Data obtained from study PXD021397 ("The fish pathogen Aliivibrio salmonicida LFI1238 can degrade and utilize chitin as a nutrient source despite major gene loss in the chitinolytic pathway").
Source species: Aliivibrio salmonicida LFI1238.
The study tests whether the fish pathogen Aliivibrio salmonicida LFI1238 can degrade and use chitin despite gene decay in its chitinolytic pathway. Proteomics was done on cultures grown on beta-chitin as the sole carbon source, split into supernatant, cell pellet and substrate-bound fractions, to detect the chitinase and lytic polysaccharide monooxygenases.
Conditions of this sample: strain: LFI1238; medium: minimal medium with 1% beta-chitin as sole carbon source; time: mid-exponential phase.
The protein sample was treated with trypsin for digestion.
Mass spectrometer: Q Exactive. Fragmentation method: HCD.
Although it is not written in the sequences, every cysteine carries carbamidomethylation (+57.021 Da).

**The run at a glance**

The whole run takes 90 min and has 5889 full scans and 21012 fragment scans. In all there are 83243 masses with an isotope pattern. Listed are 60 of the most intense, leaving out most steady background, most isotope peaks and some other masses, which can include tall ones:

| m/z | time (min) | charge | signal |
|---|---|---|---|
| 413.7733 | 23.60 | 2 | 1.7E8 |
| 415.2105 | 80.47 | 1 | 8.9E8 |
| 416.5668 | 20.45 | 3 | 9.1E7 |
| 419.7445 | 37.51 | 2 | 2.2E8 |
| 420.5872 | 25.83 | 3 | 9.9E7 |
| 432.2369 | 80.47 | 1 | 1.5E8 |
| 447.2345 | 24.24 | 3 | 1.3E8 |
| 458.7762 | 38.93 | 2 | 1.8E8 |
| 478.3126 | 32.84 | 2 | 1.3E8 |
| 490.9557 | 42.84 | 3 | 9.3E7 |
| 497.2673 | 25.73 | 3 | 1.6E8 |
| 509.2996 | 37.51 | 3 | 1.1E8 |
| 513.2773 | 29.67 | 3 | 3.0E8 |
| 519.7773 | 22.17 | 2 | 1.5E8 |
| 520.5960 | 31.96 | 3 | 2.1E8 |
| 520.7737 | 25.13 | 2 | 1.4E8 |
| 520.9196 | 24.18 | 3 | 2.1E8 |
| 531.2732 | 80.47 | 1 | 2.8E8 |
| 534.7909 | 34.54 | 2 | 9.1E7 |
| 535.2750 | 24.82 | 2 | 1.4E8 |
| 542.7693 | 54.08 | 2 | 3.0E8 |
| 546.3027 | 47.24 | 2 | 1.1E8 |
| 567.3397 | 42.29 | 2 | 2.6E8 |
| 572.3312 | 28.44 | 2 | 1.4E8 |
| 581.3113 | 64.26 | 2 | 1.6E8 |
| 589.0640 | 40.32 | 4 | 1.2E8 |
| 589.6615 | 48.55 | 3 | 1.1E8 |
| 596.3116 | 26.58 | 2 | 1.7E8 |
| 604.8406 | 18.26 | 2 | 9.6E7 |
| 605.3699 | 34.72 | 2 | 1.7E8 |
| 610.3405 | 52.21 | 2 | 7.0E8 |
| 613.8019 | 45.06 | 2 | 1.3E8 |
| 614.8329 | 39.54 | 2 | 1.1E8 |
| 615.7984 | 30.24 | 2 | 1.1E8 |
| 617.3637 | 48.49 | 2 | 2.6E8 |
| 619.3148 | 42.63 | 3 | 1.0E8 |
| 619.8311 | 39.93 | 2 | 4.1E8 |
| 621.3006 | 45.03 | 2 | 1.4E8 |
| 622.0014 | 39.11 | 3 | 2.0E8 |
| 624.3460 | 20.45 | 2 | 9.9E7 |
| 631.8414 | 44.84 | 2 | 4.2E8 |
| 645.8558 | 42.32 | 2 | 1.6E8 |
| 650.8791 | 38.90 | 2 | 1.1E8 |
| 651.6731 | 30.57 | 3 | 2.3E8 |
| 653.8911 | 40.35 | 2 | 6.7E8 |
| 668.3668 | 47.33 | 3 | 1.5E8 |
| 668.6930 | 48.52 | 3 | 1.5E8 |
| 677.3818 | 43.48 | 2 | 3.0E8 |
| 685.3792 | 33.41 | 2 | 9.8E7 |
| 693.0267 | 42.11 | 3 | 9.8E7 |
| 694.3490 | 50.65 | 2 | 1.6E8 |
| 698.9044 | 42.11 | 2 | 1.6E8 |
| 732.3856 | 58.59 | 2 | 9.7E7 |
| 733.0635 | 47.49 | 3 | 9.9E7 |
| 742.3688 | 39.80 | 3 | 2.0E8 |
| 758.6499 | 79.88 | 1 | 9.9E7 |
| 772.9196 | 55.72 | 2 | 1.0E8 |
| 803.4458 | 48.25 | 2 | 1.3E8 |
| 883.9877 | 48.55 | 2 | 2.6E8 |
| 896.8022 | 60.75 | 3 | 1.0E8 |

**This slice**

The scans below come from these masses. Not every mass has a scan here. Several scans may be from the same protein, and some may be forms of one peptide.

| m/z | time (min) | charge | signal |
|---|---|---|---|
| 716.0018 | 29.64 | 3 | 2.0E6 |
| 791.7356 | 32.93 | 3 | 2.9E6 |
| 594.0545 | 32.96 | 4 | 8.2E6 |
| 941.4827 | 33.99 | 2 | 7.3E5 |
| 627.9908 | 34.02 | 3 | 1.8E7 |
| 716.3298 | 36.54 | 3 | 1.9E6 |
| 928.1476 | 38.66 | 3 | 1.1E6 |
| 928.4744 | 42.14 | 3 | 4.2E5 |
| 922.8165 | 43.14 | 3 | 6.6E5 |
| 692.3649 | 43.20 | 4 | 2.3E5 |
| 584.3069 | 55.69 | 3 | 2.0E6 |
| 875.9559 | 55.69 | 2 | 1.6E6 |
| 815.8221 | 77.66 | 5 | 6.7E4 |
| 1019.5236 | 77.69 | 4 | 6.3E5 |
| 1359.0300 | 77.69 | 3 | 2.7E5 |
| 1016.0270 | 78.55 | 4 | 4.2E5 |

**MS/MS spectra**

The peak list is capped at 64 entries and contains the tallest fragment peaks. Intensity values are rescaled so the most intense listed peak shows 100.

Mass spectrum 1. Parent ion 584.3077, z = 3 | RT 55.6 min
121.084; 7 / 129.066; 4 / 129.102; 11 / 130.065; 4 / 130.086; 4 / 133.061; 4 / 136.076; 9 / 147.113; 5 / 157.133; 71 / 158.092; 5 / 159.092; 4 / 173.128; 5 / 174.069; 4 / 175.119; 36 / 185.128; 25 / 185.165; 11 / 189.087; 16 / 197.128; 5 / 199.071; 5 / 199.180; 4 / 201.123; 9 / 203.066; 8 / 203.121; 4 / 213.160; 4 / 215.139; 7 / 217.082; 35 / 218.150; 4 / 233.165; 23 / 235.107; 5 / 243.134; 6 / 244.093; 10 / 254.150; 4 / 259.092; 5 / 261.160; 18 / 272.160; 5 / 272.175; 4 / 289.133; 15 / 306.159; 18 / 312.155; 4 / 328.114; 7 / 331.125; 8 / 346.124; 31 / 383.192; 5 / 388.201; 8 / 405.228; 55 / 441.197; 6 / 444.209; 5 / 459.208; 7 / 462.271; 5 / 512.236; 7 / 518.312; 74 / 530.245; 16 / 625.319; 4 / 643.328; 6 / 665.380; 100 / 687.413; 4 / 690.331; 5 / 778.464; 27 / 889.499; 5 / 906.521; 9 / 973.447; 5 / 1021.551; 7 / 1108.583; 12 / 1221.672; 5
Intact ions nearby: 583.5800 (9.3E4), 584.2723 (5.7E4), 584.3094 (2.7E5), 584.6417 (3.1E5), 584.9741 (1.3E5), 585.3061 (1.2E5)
Fragment assignments: {"175.12": "y1", "306.16": "y2", "405.23": "y3", "518.31": "y4", "665.38": "y5", "778.46": "y6", "906.52": "y7", "1021.55": "y8", "1108.58": "y9", "1221.67": "y10", "185.13": "b2", "272.16": "b3", "530.25": "b5", "643.33": "b6", "973.45": "b9", "158.09": "y1-17", "289.13": "y2-17", "388.20": "y3-17", "889.50": "y7-17", "254.15": "b3-18", "383.19": "b4-18", "512.24": "b5-18", "625.32": "b6-18", "157.13": "a2", "173.13": "int. IS-28", "185.17": "int. IV-28", "189.09": "int. SE-28", "199.07": "int. SE-18", "201.12": "int. IS", "203.07": "int. SD", "213.16": "int. IV", "215.14": "int. EL-28", "217.08": "int. SE", "233.17": "int. LF-28", "243.13": "int. EL", "244.09": "int. DQ", "259.09": "int. EE", "261.16": "int. LF", "328.11": "int. SEE-18", "331.13": "int. SDQ", "346.12": "int. SEE", "444.21": "int. LSDQ", "459.21": "int. ISEE"}
Peptide call: AISEELSDQLFIVMR
Posterior probability: 99%
Protein: Phospho-2-dehydro-3-deoxyheptonate aldolase (aroF, B6EGC3)

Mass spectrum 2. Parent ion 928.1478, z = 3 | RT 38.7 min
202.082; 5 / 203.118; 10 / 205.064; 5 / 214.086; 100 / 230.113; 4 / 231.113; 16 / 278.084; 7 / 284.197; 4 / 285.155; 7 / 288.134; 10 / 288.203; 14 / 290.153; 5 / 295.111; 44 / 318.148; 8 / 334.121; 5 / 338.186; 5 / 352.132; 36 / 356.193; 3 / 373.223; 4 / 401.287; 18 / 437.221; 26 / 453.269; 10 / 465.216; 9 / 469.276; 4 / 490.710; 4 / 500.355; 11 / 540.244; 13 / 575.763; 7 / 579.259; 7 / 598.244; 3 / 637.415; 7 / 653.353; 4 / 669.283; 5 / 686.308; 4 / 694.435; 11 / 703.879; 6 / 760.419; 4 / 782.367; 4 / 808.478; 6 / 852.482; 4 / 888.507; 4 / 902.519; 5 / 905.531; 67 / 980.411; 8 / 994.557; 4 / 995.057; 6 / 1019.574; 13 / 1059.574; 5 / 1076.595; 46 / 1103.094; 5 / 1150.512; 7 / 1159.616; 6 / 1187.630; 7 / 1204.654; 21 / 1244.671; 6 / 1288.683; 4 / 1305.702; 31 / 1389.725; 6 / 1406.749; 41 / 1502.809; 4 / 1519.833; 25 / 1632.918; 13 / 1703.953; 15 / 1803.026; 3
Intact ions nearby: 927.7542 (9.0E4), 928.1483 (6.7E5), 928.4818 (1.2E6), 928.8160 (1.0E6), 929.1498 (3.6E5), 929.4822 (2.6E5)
Fragment assignments: {"288.20": "y2", "401.29": "y3", "500.36": "y4", "637.42": "y5", "694.44": "y6", "808.48": "y7", "905.53": "y8", "453.27": "y8^2", "1019.57": "y9", "1076.60": "y10", "1204.65": "y11", "1305.70": "y12", "653.35": "y12^2", "1406.75": "y13", "703.88": "y13^2", "1519.83": "y14", "760.42": "y14^2", "1632.92": "y15", "1703.95": "y16", "852.48": "y16^2", "1803.03": "y17", "994.56": "y19^2", "1159.62": "y22^2", "1244.67": "y24^2", "295.11": "b2", "352.13": "b3", "465.22": "b4", "579.26": "b5", "980.41": "b9", "1150.51": "b11", "888.51": "y8-17", "1059.57": "y10-17", "1187.63": "y11-17", "1288.68": "y12-17", "1389.73": "y13-17", "1502.81": "y14-17", "231.11": "b2-64", "288.13": "b3-64", "334.12": "b3-18", "437.22": "a4", "202.08": "int. NS", "205.06": "int. M[+15.9949]G", "230.11": "int. TQ", "284.20": "int. VAL", "285.16": "int. GIN", "318.15": "int. M[+15.9949]GI", "356.19": "int. GQVA", "995.06": "y19^2+i"}
Peptide call: FM[+15.9949]GINSEGQVALLTTQGNPNGHVILR
Posterior probability: 99%
Protein: Phospho-2-dehydro-3-deoxyheptonate aldolase (aroF, B6EGC3)

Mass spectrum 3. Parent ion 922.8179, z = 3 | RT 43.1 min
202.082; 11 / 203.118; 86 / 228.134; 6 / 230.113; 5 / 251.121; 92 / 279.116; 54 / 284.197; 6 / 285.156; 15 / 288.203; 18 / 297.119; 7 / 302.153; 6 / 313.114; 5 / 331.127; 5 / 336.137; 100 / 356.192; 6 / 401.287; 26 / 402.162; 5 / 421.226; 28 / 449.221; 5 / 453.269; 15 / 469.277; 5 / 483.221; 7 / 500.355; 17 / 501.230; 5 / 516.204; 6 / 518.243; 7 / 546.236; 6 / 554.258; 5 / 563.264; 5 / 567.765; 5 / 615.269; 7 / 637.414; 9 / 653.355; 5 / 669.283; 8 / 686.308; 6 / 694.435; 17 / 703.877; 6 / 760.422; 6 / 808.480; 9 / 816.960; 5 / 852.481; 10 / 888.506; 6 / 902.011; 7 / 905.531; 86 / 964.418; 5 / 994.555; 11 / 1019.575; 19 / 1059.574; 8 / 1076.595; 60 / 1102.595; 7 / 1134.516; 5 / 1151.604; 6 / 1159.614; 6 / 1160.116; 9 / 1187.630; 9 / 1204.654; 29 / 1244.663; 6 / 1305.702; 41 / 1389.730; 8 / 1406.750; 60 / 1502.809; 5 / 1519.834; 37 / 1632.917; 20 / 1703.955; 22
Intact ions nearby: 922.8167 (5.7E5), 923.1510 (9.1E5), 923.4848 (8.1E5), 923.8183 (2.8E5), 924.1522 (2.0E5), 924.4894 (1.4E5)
Against scan 2, the neutral mass is about 15.99 Da lighter. Shared peaks include that scan's y14, y14^2, y15, y16, y16^2, y19^2, y22^2 and y24^2. Shifted by that mass: that scan's b2 to 279.12, b3 to 336.14, b4 to 449.22, b5 to 563.26, b9 to 964.42.
Fragment assignments: {"288.20": "y2", "401.29": "y3", "500.36": "y4", "637.41": "y5", "694.44": "y6", "808.48": "y7", "905.53": "y8", "453.27": "y8^2", "1019.58": "y9", "1076.60": "y10", "1204.65": "y11", "1305.70": "y12", "653.36": "y12^2", "1406.75": "y13", "703.88": "y13^2", "1519.83": "y14", "760.42": "y14^2", "1632.92": "y15", "816.96": "y15^2", "1703.96": "y16", "852.48": "y16^2", "902.01": "y17^2", "994.56": "y19^2", "1102.60": "y21^2", "1159.61": "y22^2", "1244.66": "y24^2", "279.12": "b2", "336.14": "b3", "449.22": "b4", "563.26": "b5", "964.42": "b9", "1134.52": "b11", "888.51": "y8-17", "1059.57": "y10-17", "1187.63": "y11-17", "1389.73": "y13-17", "1502.81": "y14-17", "546.24": "b5-17", "251.12": "a2", "421.23": "a4", "202.08": "int. NS", "228.13": "int. IN", "230.11": "int. TQ", "284.20": "int. VAL", "285.16": "int. GIN", "302.15": "int. MGI", "313.11": "int. NSE-18", "331.13": "int. NSE", "356.19": "int. GQVA", "402.16": "int. SEGQ", "1160.12": "y22^2+i"}
Peptide call: FMGINSEGQVALLTTQGNPNGHVILR
Posterior probability: 99%
Protein: Phospho-2-dehydro-3-deoxyheptonate aldolase (aroF, B6EGC3)

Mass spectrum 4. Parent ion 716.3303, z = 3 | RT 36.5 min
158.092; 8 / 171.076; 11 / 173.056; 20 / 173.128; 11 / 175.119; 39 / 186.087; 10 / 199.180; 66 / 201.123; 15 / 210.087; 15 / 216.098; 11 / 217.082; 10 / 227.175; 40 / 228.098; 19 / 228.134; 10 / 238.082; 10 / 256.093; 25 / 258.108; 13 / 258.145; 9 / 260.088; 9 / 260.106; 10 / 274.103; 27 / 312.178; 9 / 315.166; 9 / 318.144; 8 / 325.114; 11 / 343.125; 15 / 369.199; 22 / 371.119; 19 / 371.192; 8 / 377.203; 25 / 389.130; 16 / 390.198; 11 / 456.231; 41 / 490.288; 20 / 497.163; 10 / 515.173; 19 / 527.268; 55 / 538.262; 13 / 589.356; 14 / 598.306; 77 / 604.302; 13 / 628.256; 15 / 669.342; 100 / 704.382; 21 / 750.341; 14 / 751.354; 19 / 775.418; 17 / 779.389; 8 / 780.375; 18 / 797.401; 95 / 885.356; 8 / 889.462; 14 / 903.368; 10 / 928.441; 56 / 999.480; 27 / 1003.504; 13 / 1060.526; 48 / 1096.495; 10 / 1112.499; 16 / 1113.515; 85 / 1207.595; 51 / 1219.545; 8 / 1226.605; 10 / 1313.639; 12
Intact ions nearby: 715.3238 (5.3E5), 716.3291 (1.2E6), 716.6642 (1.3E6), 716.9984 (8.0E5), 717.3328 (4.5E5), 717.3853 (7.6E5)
Fragment assignments: {"175.12": "y1", "312.18": "y2", "369.20": "y3", "456.23": "y4", "527.27": "y5", "598.31": "y6", "669.34": "y7", "797.40": "y8", "928.44": "y9", "999.48": "y10", "1113.52": "y11", "1226.61": "y12", "1313.64": "y13", "173.06": "b2", "274.10": "b3", "389.13": "b4", "1219.55": "b13", "158.09": "y1-17", "779.39": "y8-18", "780.38": "y8-17", "390.20": "y8-18^2", "1096.50": "y11-17", "256.09": "b3-18", "371.12": "b4-18", "515.17": "b6-18", "628.26": "b7-18", "903.37": "b10-18", "173.13": "int. SL-28", "186.09": "int. NA", "201.12": "int. SL", "216.10": "int. ASG", "217.08": "int. TD", "228.13": "int. IN", "258.15": "int. GSL", "260.09": "int. DGS", "260.11": "int. MQ", "315.17": "int. SIN"}
Peptide call: N[+0.9840]GTDGSLSTSINAMQAAASGHR
Posterior probability: 99%
Protein: Phospho-2-dehydro-3-deoxyheptonate aldolase (aroF, B6EGC3)

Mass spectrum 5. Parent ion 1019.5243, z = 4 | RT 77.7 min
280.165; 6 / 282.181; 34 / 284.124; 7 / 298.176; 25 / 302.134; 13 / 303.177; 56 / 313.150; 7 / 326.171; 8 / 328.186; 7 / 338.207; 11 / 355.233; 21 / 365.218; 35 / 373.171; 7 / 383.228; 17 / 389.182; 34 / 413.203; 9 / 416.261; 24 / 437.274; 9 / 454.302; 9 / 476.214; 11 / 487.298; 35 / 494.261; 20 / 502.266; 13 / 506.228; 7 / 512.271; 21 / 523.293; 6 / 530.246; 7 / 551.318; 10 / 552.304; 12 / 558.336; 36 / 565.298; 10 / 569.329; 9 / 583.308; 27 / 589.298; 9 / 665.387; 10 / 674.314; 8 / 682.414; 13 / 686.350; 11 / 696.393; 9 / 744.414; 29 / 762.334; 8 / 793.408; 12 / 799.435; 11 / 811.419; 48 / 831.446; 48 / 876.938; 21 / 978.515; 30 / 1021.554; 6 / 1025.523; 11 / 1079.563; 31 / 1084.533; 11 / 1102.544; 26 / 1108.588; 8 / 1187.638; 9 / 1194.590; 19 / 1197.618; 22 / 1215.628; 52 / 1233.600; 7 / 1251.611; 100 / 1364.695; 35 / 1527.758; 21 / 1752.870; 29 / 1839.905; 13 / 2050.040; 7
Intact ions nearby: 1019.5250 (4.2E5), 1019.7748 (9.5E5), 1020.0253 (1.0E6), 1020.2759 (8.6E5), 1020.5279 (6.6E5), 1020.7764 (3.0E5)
Fragment assignments: {"303.18": "y3", "416.26": "y4", "487.30": "y5", "558.34": "y6", "744.41": "y7", "831.45": "y8", "978.52": "y9", "1079.56": "y10", "1194.59": "y11", "1251.61": "y12", "1364.70": "y13", "1527.76": "y14", "1752.87": "y16", "876.94": "y16^2", "1839.91": "y17", "2050.04": "y19", "1025.52": "y19^2", "355.23": "b3", "454.30": "b4", "569.33": "b5", "682.41": "b6", "1102.54": "b10", "1215.63": "b11", "1233.60": "y12-18", "338.21": "b3-17", "437.27": "b4-17", "551.32": "b5-18", "552.30": "b5-17", "665.39": "b6-17", "1084.53": "b10-18", "1197.62": "b11-18", "1187.64": "a11", "280.17": "int. PIS-18", "282.18": "int. PLA", "284.12": "int. ATE-18", "298.18": "int. PIS", "302.13": "int. ATE", "313.15": "int. SPQ", "326.17": "int. LDP", "328.19": "int. LVD", "373.17": "int. ATEA", "383.23": "int. PLAT", "389.18": "int. PQY", "413.20": "int. DPIS", "476.21": "int. SPQY", "502.27": "int. PQYI", "512.27": "int. PLATE", "583.31": "int. PLATEA", "674.31": "int. PQYIGD", "686.35": "int. PISPQY"}
Peptide call: QLLVDLSEM[+15.9949]GIPLATEALDPISPQYIGDTFSWAAIGAR
Posterior probability: 99%
Protein: Phospho-2-dehydro-3-deoxyheptonate aldolase (aroF, B6EGC3)

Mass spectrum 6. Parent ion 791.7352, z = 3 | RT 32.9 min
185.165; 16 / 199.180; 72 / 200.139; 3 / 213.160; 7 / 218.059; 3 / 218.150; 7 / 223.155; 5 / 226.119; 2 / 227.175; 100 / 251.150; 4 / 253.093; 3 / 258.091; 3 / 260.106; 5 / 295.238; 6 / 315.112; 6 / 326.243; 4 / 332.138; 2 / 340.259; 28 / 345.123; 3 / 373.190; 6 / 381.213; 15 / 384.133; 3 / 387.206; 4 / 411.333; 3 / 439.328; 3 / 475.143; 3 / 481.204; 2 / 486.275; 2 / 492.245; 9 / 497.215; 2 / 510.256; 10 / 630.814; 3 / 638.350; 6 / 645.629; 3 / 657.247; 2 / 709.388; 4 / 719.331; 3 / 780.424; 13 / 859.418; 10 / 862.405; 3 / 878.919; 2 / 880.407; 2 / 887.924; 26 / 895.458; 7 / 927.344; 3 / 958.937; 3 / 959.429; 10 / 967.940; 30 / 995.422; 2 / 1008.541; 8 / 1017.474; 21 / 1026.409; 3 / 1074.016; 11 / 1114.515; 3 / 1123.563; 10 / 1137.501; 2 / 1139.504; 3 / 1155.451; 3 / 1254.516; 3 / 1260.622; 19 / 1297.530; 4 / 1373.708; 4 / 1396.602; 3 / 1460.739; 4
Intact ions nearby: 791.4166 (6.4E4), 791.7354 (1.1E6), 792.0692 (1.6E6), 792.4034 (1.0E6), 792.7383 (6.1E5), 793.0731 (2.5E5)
Fragment assignments: {"218.15": "y2", "381.21": "y3", "510.26": "y4", "638.35": "y5", "709.39": "y6", "780.42": "y7", "895.46": "y8", "1008.54": "y9", "1123.56": "y10", "1260.62": "y11", "630.81": "y11^2", "1373.71": "y12", "1460.74": "y13", "859.42": "y15^2", "887.92": "y16^2", "967.94": "y17^2", "1017.47": "y18^2", "1074.02": "y19^2", "227.18": "b2", "340.26": "b3", "439.33": "b4", "200.14": "y2-18", "492.25": "y4-18", "878.92": "y16-18^2", "958.94": "y17-18^2", "959.43": "y17-17^2", "199.18": "a2", "411.33": "a4", "185.17": "int. IV-28", "213.16": "int. IV", "218.06": "int. CG", "223.16": "int. IH-28", "251.15": "int. IH", "253.09": "int. HD", "258.09": "int. PC", "260.11": "int. VC", "315.11": "int. CGP", "326.24": "int. LIV", "345.12": "int. PCS", "373.19": "int. IVC", "475.14": "int. CGPC", "481.20": "int. HDID", "486.28": "int. LIVC"}
Peptide call: LLIVCGPCSIHDIDAAKEYAK
Posterior probability: 99%
Protein: Phospho-2-dehydro-3-deoxyheptonate aldolase (aroF, B6EGC3)

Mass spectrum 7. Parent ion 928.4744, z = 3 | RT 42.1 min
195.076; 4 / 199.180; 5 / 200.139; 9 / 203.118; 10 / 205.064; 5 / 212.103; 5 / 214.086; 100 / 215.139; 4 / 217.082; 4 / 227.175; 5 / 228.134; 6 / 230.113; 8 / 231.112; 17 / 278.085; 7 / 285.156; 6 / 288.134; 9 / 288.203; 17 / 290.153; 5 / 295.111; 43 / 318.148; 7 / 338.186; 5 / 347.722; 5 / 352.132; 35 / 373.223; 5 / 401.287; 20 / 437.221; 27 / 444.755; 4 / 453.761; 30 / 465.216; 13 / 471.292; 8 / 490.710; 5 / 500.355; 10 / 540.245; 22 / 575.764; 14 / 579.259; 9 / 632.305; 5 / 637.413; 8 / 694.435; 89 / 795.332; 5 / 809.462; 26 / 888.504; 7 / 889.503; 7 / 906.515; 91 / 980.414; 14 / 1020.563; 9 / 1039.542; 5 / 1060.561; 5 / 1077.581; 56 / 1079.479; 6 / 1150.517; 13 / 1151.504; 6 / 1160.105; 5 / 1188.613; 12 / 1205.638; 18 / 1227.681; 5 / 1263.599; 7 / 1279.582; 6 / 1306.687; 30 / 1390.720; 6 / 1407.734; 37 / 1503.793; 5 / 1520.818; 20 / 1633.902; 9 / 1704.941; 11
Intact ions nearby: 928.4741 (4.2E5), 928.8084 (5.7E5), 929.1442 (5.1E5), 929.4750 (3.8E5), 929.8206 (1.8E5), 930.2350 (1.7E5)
Relative to scan 2, the neutral mass is about 0.98 Da heavier. Shared peaks include that scan's b5, b9, b11, y2, y3, y4, y5 and y6. Shifted by that mass, divided by the ion's charge: scan 2's y7 to 809.46, y8 to 906.52, y8^2 to 453.76, y9 to 1020.56, y10 to 1077.58.
Fragment assignments: {"288.20": "y2", "401.29": "y3", "500.36": "y4", "637.41": "y5", "694.44": "y6", "347.72": "y6^2", "809.46": "y7", "906.52": "y8", "453.76": "y8^2", "1020.56": "y9", "1077.58": "y10", "1205.64": "y11", "1306.69": "y12", "1407.73": "y13", "1520.82": "y14", "1633.90": "y15", "1704.94": "y16", "1160.11": "y22^2", "295.11": "b2", "352.13": "b3", "465.22": "b4", "579.26": "b5", "795.33": "b7", "980.41": "b9", "1079.48": "b10", "1150.52": "b11", "1263.60": "b12", "1060.56": "y10-17", "1188.61": "y11-17", "1503.79": "y14-17", "231.11": "b2-64", "288.13": "b3-64", "437.22": "a4", "199.18": "int. LL-28", "200.14": "int. IN-28", "205.06": "int. M[+15.9949]G", "212.10": "int. NP", "215.14": "int. LT", "217.08": "int. SE", "227.18": "int. LL", "228.13": "int. IN", "230.11": "int. TQ", "285.16": "int. GIN", "318.15": "int. M[+15.9949]GI"}
Peptide call: FM[+15.9949]GINSEGQVALLTTQGNPN[+0.9840]GHVILR
Posterior probability: 99%
Protein: Phospho-2-dehydro-3-deoxyheptonate aldolase (aroF, B6EGC3)

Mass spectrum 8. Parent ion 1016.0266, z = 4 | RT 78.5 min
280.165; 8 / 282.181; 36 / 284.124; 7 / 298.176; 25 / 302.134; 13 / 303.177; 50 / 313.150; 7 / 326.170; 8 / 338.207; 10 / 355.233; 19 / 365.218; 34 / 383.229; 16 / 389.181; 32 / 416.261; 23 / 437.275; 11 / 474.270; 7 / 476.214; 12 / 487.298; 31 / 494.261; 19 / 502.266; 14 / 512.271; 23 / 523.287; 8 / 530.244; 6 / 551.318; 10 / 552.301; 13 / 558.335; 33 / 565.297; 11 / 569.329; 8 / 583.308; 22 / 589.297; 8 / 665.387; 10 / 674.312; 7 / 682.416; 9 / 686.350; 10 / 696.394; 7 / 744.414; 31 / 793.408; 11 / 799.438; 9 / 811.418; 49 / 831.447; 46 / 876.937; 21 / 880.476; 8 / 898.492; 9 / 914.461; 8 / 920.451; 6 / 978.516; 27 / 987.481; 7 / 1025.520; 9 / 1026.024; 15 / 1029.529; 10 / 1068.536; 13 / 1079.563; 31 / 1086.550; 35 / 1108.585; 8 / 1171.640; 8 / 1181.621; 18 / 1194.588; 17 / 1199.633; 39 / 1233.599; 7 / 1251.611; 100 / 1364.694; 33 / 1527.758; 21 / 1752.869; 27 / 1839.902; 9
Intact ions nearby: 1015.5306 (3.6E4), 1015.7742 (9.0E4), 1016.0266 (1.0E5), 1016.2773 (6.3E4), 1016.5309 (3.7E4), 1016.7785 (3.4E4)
Fragment assignments: {"303.18": "y3", "416.26": "y4", "487.30": "y5", "558.34": "y6", "744.41": "y7", "831.45": "y8", "978.52": "y9", "1079.56": "y10", "1194.59": "y11", "1251.61": "y12", "1364.69": "y13", "1527.76": "y14", "1752.87": "y16", "876.94": "y16^2", "1839.90": "y17", "920.45": "y17^2", "1025.52": "y19^2", "355.23": "b3", "569.33": "b5", "682.42": "b6", "898.49": "b8", "1029.53": "b9", "1086.55": "b10", "1199.63": "b11", "1233.60": "y12-18", "338.21": "b3-17", "437.28": "b4-17", "551.32": "b5-18", "552.30": "b5-17", "665.39": "b6-17", "880.48": "b8-18", "1068.54": "b10-18", "1181.62": "b11-18", "1171.64": "a11", "280.17": "int. PIS-18", "282.18": "int. PLA", "284.12": "int. ATE-18", "298.18": "int. PIS", "302.13": "int. ATE", "313.15": "int. SPQ", "326.17": "int. LDP", "383.23": "int. PLAT", "389.18": "int. PQY", "476.21": "int. SPQY", "502.27": "int. PQYI", "512.27": "int. PLATE", "523.29": "int. PISPQ", "583.31": "int. PLATEA", "674.31": "int. PQYIGD", "686.35": "int. PISPQY", "1026.02": "y19^2+i"}
Peptide call: QLLVDLSEMGIPLATEALDPISPQYIGDTFSWAAIGAR via the M+2 peak
Posterior probability: 99%
Protein: Phospho-2-dehydro-3-deoxyheptonate aldolase (aroF, B6EGC3)

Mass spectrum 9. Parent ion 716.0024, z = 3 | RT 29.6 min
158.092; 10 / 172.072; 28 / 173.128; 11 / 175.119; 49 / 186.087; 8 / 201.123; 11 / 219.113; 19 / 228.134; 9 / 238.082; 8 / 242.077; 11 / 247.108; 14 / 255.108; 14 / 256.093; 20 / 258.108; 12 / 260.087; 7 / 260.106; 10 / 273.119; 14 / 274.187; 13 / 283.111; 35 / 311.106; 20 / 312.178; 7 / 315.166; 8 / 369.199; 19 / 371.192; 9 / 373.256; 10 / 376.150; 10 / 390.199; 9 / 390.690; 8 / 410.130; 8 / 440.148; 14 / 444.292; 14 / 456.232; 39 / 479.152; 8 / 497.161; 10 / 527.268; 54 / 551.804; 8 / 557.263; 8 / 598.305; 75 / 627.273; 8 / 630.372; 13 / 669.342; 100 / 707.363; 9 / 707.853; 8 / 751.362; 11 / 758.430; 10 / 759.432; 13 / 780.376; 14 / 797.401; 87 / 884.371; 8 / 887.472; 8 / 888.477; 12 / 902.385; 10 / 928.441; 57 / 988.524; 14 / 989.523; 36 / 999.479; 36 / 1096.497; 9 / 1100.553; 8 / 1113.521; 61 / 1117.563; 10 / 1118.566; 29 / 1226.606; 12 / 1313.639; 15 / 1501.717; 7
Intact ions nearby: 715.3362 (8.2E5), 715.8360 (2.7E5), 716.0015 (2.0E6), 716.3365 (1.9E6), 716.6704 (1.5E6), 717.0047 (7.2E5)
Compared with scan 4, this peptide measures about 0.98 Da lighter. The peaks in common include scan 4's y6, y7, y8, y9, y10, y11, y12 and y13. Moved by the same mass: scan 4's b2 to 172.07, b3 to 273.12.
Fragment assignments: {"175.12": "y1", "312.18": "y2", "369.20": "y3", "456.23": "y4", "527.27": "y5", "598.31": "y6", "669.34": "y7", "797.40": "y8", "928.44": "y9", "999.48": "y10", "1113.52": "y11", "557.26": "y11^2", "1226.61": "y12", "1313.64": "y13", "707.85": "y14^2", "1501.72": "y15", "751.36": "y15^2", "172.07": "b2", "273.12": "b3", "158.09": "y1-17", "780.38": "y8-17", "390.20": "y8-18^2", "390.69": "y8-17^2", "1096.50": "y11-17", "255.11": "b3-18", "256.09": "b3-17", "627.27": "b7-18", "902.39": "b10-18", "173.13": "int. SL-28", "186.09": "int. NA", "201.12": "int. SL", "228.13": "int. IN", "242.08": "int. DGS-18", "260.09": "int. DGS", "260.11": "int. MQ", "315.17": "int. SIN"}
Peptide call: NGTDGSLSTSINAMQAAASGHR
Posterior probability: 99%
Protein: Phospho-2-dehydro-3-deoxyheptonate aldolase (aroF, B6EGC3)

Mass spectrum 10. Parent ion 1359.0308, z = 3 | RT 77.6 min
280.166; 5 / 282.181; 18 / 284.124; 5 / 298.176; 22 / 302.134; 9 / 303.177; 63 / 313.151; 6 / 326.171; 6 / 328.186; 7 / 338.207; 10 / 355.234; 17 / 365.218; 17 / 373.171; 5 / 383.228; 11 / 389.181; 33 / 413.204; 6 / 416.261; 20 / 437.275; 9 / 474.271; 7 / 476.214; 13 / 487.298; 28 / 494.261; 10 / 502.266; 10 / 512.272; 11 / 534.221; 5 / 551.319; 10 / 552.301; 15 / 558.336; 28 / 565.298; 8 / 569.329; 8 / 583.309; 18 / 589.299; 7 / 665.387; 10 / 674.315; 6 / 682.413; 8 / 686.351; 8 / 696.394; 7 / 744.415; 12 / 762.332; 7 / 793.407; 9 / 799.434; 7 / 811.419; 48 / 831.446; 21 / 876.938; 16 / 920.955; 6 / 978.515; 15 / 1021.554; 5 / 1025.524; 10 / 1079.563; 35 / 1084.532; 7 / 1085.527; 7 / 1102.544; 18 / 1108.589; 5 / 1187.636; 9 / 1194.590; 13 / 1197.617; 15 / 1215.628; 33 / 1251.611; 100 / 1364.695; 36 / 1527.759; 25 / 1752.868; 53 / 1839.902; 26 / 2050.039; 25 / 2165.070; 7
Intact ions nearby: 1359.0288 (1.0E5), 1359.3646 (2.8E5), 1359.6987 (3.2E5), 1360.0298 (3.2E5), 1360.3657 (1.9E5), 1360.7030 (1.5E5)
The same neutral mass as scan 5, at another charge and at about the same time. The peaks in common include scan 5's y12, y13, y14, y16, y16^2, y17, y19 and y19^2.
Fragment assignments: {"303.18": "y3", "416.26": "y4", "487.30": "y5", "558.34": "y6", "744.42": "y7", "831.45": "y8", "978.52": "y9", "1079.56": "y10", "1194.59": "y11", "1251.61": "y12", "1364.70": "y13", "1527.76": "y14", "1752.87": "y16", "876.94": "y16^2", "1839.90": "y17", "2050.04": "y19", "1025.52": "y19^2", "2165.07": "y20", "355.23": "b3", "569.33": "b5", "682.41": "b6", "1102.54": "b10", "1215.63": "b11", "338.21": "b3-17", "437.28": "b4-17", "551.32": "b5-18", "552.30": "b5-17", "665.39": "b6-17", "1084.53": "b10-18", "1085.53": "b10-17", "1197.62": "b11-18", "1187.64": "a11", "280.17": "int. PIS-18", "282.18": "int. PLA", "284.12": "int. ATE-18", "298.18": "int. PIS", "302.13": "int. ATE", "313.15": "int. SPQ", "326.17": "int. LDP", "328.19": "int. LVD", "373.17": "int. ATEA", "383.23": "int. PLAT", "389.18": "int. PQY", "413.20": "int. DPIS", "476.21": "int. SPQY", "502.27": "int. PQYI", "512.27": "int. PLATE", "583.31": "int. PLATEA", "674.32": "int. PQYIGD", "686.35": "int. PISPQY"}
Peptide call: QLLVDLSEM[+15.9949]GIPLATEALDPISPQYIGDTFSWAAIGAR
Posterior probability: 99%
Protein: Phospho-2-dehydro-3-deoxyheptonate aldolase (aroF, B6EGC3)

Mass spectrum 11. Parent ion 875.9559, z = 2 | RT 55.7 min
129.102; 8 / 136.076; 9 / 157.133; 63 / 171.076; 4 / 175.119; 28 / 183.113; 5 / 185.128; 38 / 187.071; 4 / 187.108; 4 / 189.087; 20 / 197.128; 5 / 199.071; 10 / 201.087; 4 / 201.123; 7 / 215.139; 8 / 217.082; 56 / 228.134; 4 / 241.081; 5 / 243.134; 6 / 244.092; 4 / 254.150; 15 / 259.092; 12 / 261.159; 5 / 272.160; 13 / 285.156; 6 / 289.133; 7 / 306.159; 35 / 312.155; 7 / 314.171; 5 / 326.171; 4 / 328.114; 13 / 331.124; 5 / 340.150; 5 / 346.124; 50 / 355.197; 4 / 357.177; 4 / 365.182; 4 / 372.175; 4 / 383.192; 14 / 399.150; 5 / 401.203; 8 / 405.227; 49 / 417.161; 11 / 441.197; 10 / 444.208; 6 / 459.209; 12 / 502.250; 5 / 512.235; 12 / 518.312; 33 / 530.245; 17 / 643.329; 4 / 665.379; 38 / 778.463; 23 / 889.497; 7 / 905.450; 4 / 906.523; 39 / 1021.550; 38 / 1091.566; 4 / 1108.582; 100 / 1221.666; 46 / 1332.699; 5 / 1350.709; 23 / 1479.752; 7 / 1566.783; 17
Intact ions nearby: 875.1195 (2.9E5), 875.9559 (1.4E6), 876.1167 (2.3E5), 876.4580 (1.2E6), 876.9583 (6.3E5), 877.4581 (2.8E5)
The same neutral mass as scan 1, at another charge and at about the same time. Shared peaks include scan 1's y3, y4, y5, y6, y7, y8, y9 and y10.
Fragment assignments: {"175.12": "y1", "306.16": "y2", "405.23": "y3", "518.31": "y4", "665.38": "y5", "778.46": "y6", "906.52": "y7", "1021.55": "y8", "1108.58": "y9", "1221.67": "y10", "1350.71": "y11", "1479.75": "y12", "1566.78": "y13", "185.13": "b2", "272.16": "b3", "401.20": "b4", "530.25": "b5", "643.33": "b6", "289.13": "y2-17", "889.50": "y7-17", "1332.70": "y11-18", "254.15": "b3-18", "383.19": "b4-18", "512.24": "b5-18", "157.13": "a2", "502.25": "a5", "183.11": "int. IS-18", "189.09": "int. SE-28", "199.07": "int. SE-18", "201.12": "int. IS", "215.14": "int. EL-28", "217.08": "int. SE", "241.08": "int. EE-18", "243.13": "int. EL", "244.09": "int. DQ", "259.09": "int. EE", "261.16": "int. LF", "328.11": "int. SEE-18", "331.12": "int. SDQ", "346.12": "int. SEE", "357.18": "int. DQL", "372.18": "int. EEL", "444.21": "int. LSDQ", "459.21": "int. ISEE"}
Peptide call: AISEELSDQLFIVMR
Posterior probability: 99%
Protein: Phospho-2-dehydro-3-deoxyheptonate aldolase (aroF, B6EGC3)

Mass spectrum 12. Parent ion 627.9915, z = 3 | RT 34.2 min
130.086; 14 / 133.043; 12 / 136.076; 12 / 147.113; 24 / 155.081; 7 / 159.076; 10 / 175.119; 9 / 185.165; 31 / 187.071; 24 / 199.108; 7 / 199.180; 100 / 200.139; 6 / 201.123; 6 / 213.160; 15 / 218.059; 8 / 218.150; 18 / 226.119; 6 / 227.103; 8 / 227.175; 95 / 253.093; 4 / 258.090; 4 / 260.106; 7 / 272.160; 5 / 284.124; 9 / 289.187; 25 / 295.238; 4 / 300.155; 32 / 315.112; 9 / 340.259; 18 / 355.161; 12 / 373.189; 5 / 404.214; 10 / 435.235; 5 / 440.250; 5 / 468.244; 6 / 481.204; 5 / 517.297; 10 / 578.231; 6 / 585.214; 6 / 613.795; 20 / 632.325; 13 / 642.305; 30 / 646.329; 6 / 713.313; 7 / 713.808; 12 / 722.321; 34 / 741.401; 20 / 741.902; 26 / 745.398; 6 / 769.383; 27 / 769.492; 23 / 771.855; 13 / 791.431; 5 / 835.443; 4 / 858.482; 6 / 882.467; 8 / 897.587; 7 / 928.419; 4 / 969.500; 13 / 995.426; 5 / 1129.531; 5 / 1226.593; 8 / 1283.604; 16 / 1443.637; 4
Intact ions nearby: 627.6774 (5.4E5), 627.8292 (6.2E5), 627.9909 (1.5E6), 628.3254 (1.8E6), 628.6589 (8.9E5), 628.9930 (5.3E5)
Relative to scan 6, this peptide measures about 491.23 Da lighter. The peaks in common include that scan's b2, b3 and y2. Shifted by that mass: scan 6's y7 to 289.19 (y3 here), y9 to 517.30 (y5 here), y10 to 632.33 (y6 here), y11 to 769.38 (y7 here), y12 to 882.47 (y8 here).
Fragment assignments: {"147.11": "y1", "218.15": "y2", "289.19": "y3", "404.21": "y4", "517.30": "y5", "632.33": "y6", "769.38": "y7", "882.47": "y8", "969.50": "y9", "1129.53": "y10", "1226.59": "y11", "613.80": "y11^2", "1283.60": "y12", "642.31": "y12^2", "1443.64": "y13", "722.32": "y13^2", "771.86": "y14^2", "227.18": "b2", "340.26": "b3", "130.09": "y1-17", "200.14": "y2-18", "201.12": "y2-17", "272.16": "y3-17", "713.31": "y13-18^2", "713.81": "y13-17^2", "199.18": "a2", "155.08": "int. GP", "159.08": "int. DA-28", "185.17": "int. IV-28", "187.07": "int. DA", "213.16": "int. IV", "218.06": "int. CG", "253.09": "int. HD", "258.09": "int. PC", "260.11": "int. VC", "300.16": "int. IDA", "315.11": "int. CGP", "373.19": "int. IVC", "481.20": "int. HDID", "133.04": "immonium C(cam)"}
Peptide call: LLIVCGPCSIHDIDAAK
Posterior probability: 99%
Protein: Phospho-2-dehydro-3-deoxyheptonate aldolase (aroF, B6EGC3)

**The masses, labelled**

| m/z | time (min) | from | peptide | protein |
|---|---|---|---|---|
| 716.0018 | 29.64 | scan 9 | NGTDGSLSTSINAMQAAASGHR | aroF |
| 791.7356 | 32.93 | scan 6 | LLIVCGPCSIHDIDAAKEYAK | aroF |
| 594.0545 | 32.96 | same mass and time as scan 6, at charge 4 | LLIVCGPCSIHDIDAAKEYAK | aroF |
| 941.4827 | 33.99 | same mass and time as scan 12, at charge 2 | LLIVCGPCSIHDIDAAK | aroF |
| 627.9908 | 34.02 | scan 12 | LLIVCGPCSIHDIDAAK | aroF |
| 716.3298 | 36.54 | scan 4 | N[+0.9840]GTDGSLSTSINAMQAAASGHR | aroF |
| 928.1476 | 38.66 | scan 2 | FM[+15.9949]GINSEGQVALLTTQGNPNGHVILR | aroF |
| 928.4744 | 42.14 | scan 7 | FM[+15.9949]GINSEGQVALLTTQGNPN[+0.9840]GHVILR | aroF |
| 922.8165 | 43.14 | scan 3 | FMGINSEGQVALLTTQGNPNGHVILR | aroF |
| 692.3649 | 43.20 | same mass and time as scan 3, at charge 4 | FMGINSEGQVALLTTQGNPNGHVILR | aroF |
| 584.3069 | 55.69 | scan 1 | AISEELSDQLFIVMR | aroF |
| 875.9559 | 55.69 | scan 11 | AISEELSDQLFIVMR | aroF |
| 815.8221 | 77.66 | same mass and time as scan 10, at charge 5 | QLLVDLSEM[+15.9949]GIPLATEALDPISPQYIGDTFSWAAIGAR | aroF |
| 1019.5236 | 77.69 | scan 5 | QLLVDLSEM[+15.9949]GIPLATEALDPISPQYIGDTFSWAAIGAR | aroF |
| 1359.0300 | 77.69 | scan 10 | QLLVDLSEM[+15.9949]GIPLATEALDPISPQYIGDTFSWAAIGAR | aroF |
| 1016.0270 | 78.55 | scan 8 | QLLVDLSEMGIPLATEALDPISPQYIGDTFSWAAIGAR via the M+2 peak | aroF |

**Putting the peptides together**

- Scans 1, 2, 3, 4, 5, 6, 7, 8, 9, 10, 11 and 12: 6 peptides of Phospho-2-dehydro-3-deoxyheptonate aldolase (aroF, B6EGC3). These scans cover residues 55-75, 79-93, 129-166 and 188-235 of its 357 residues.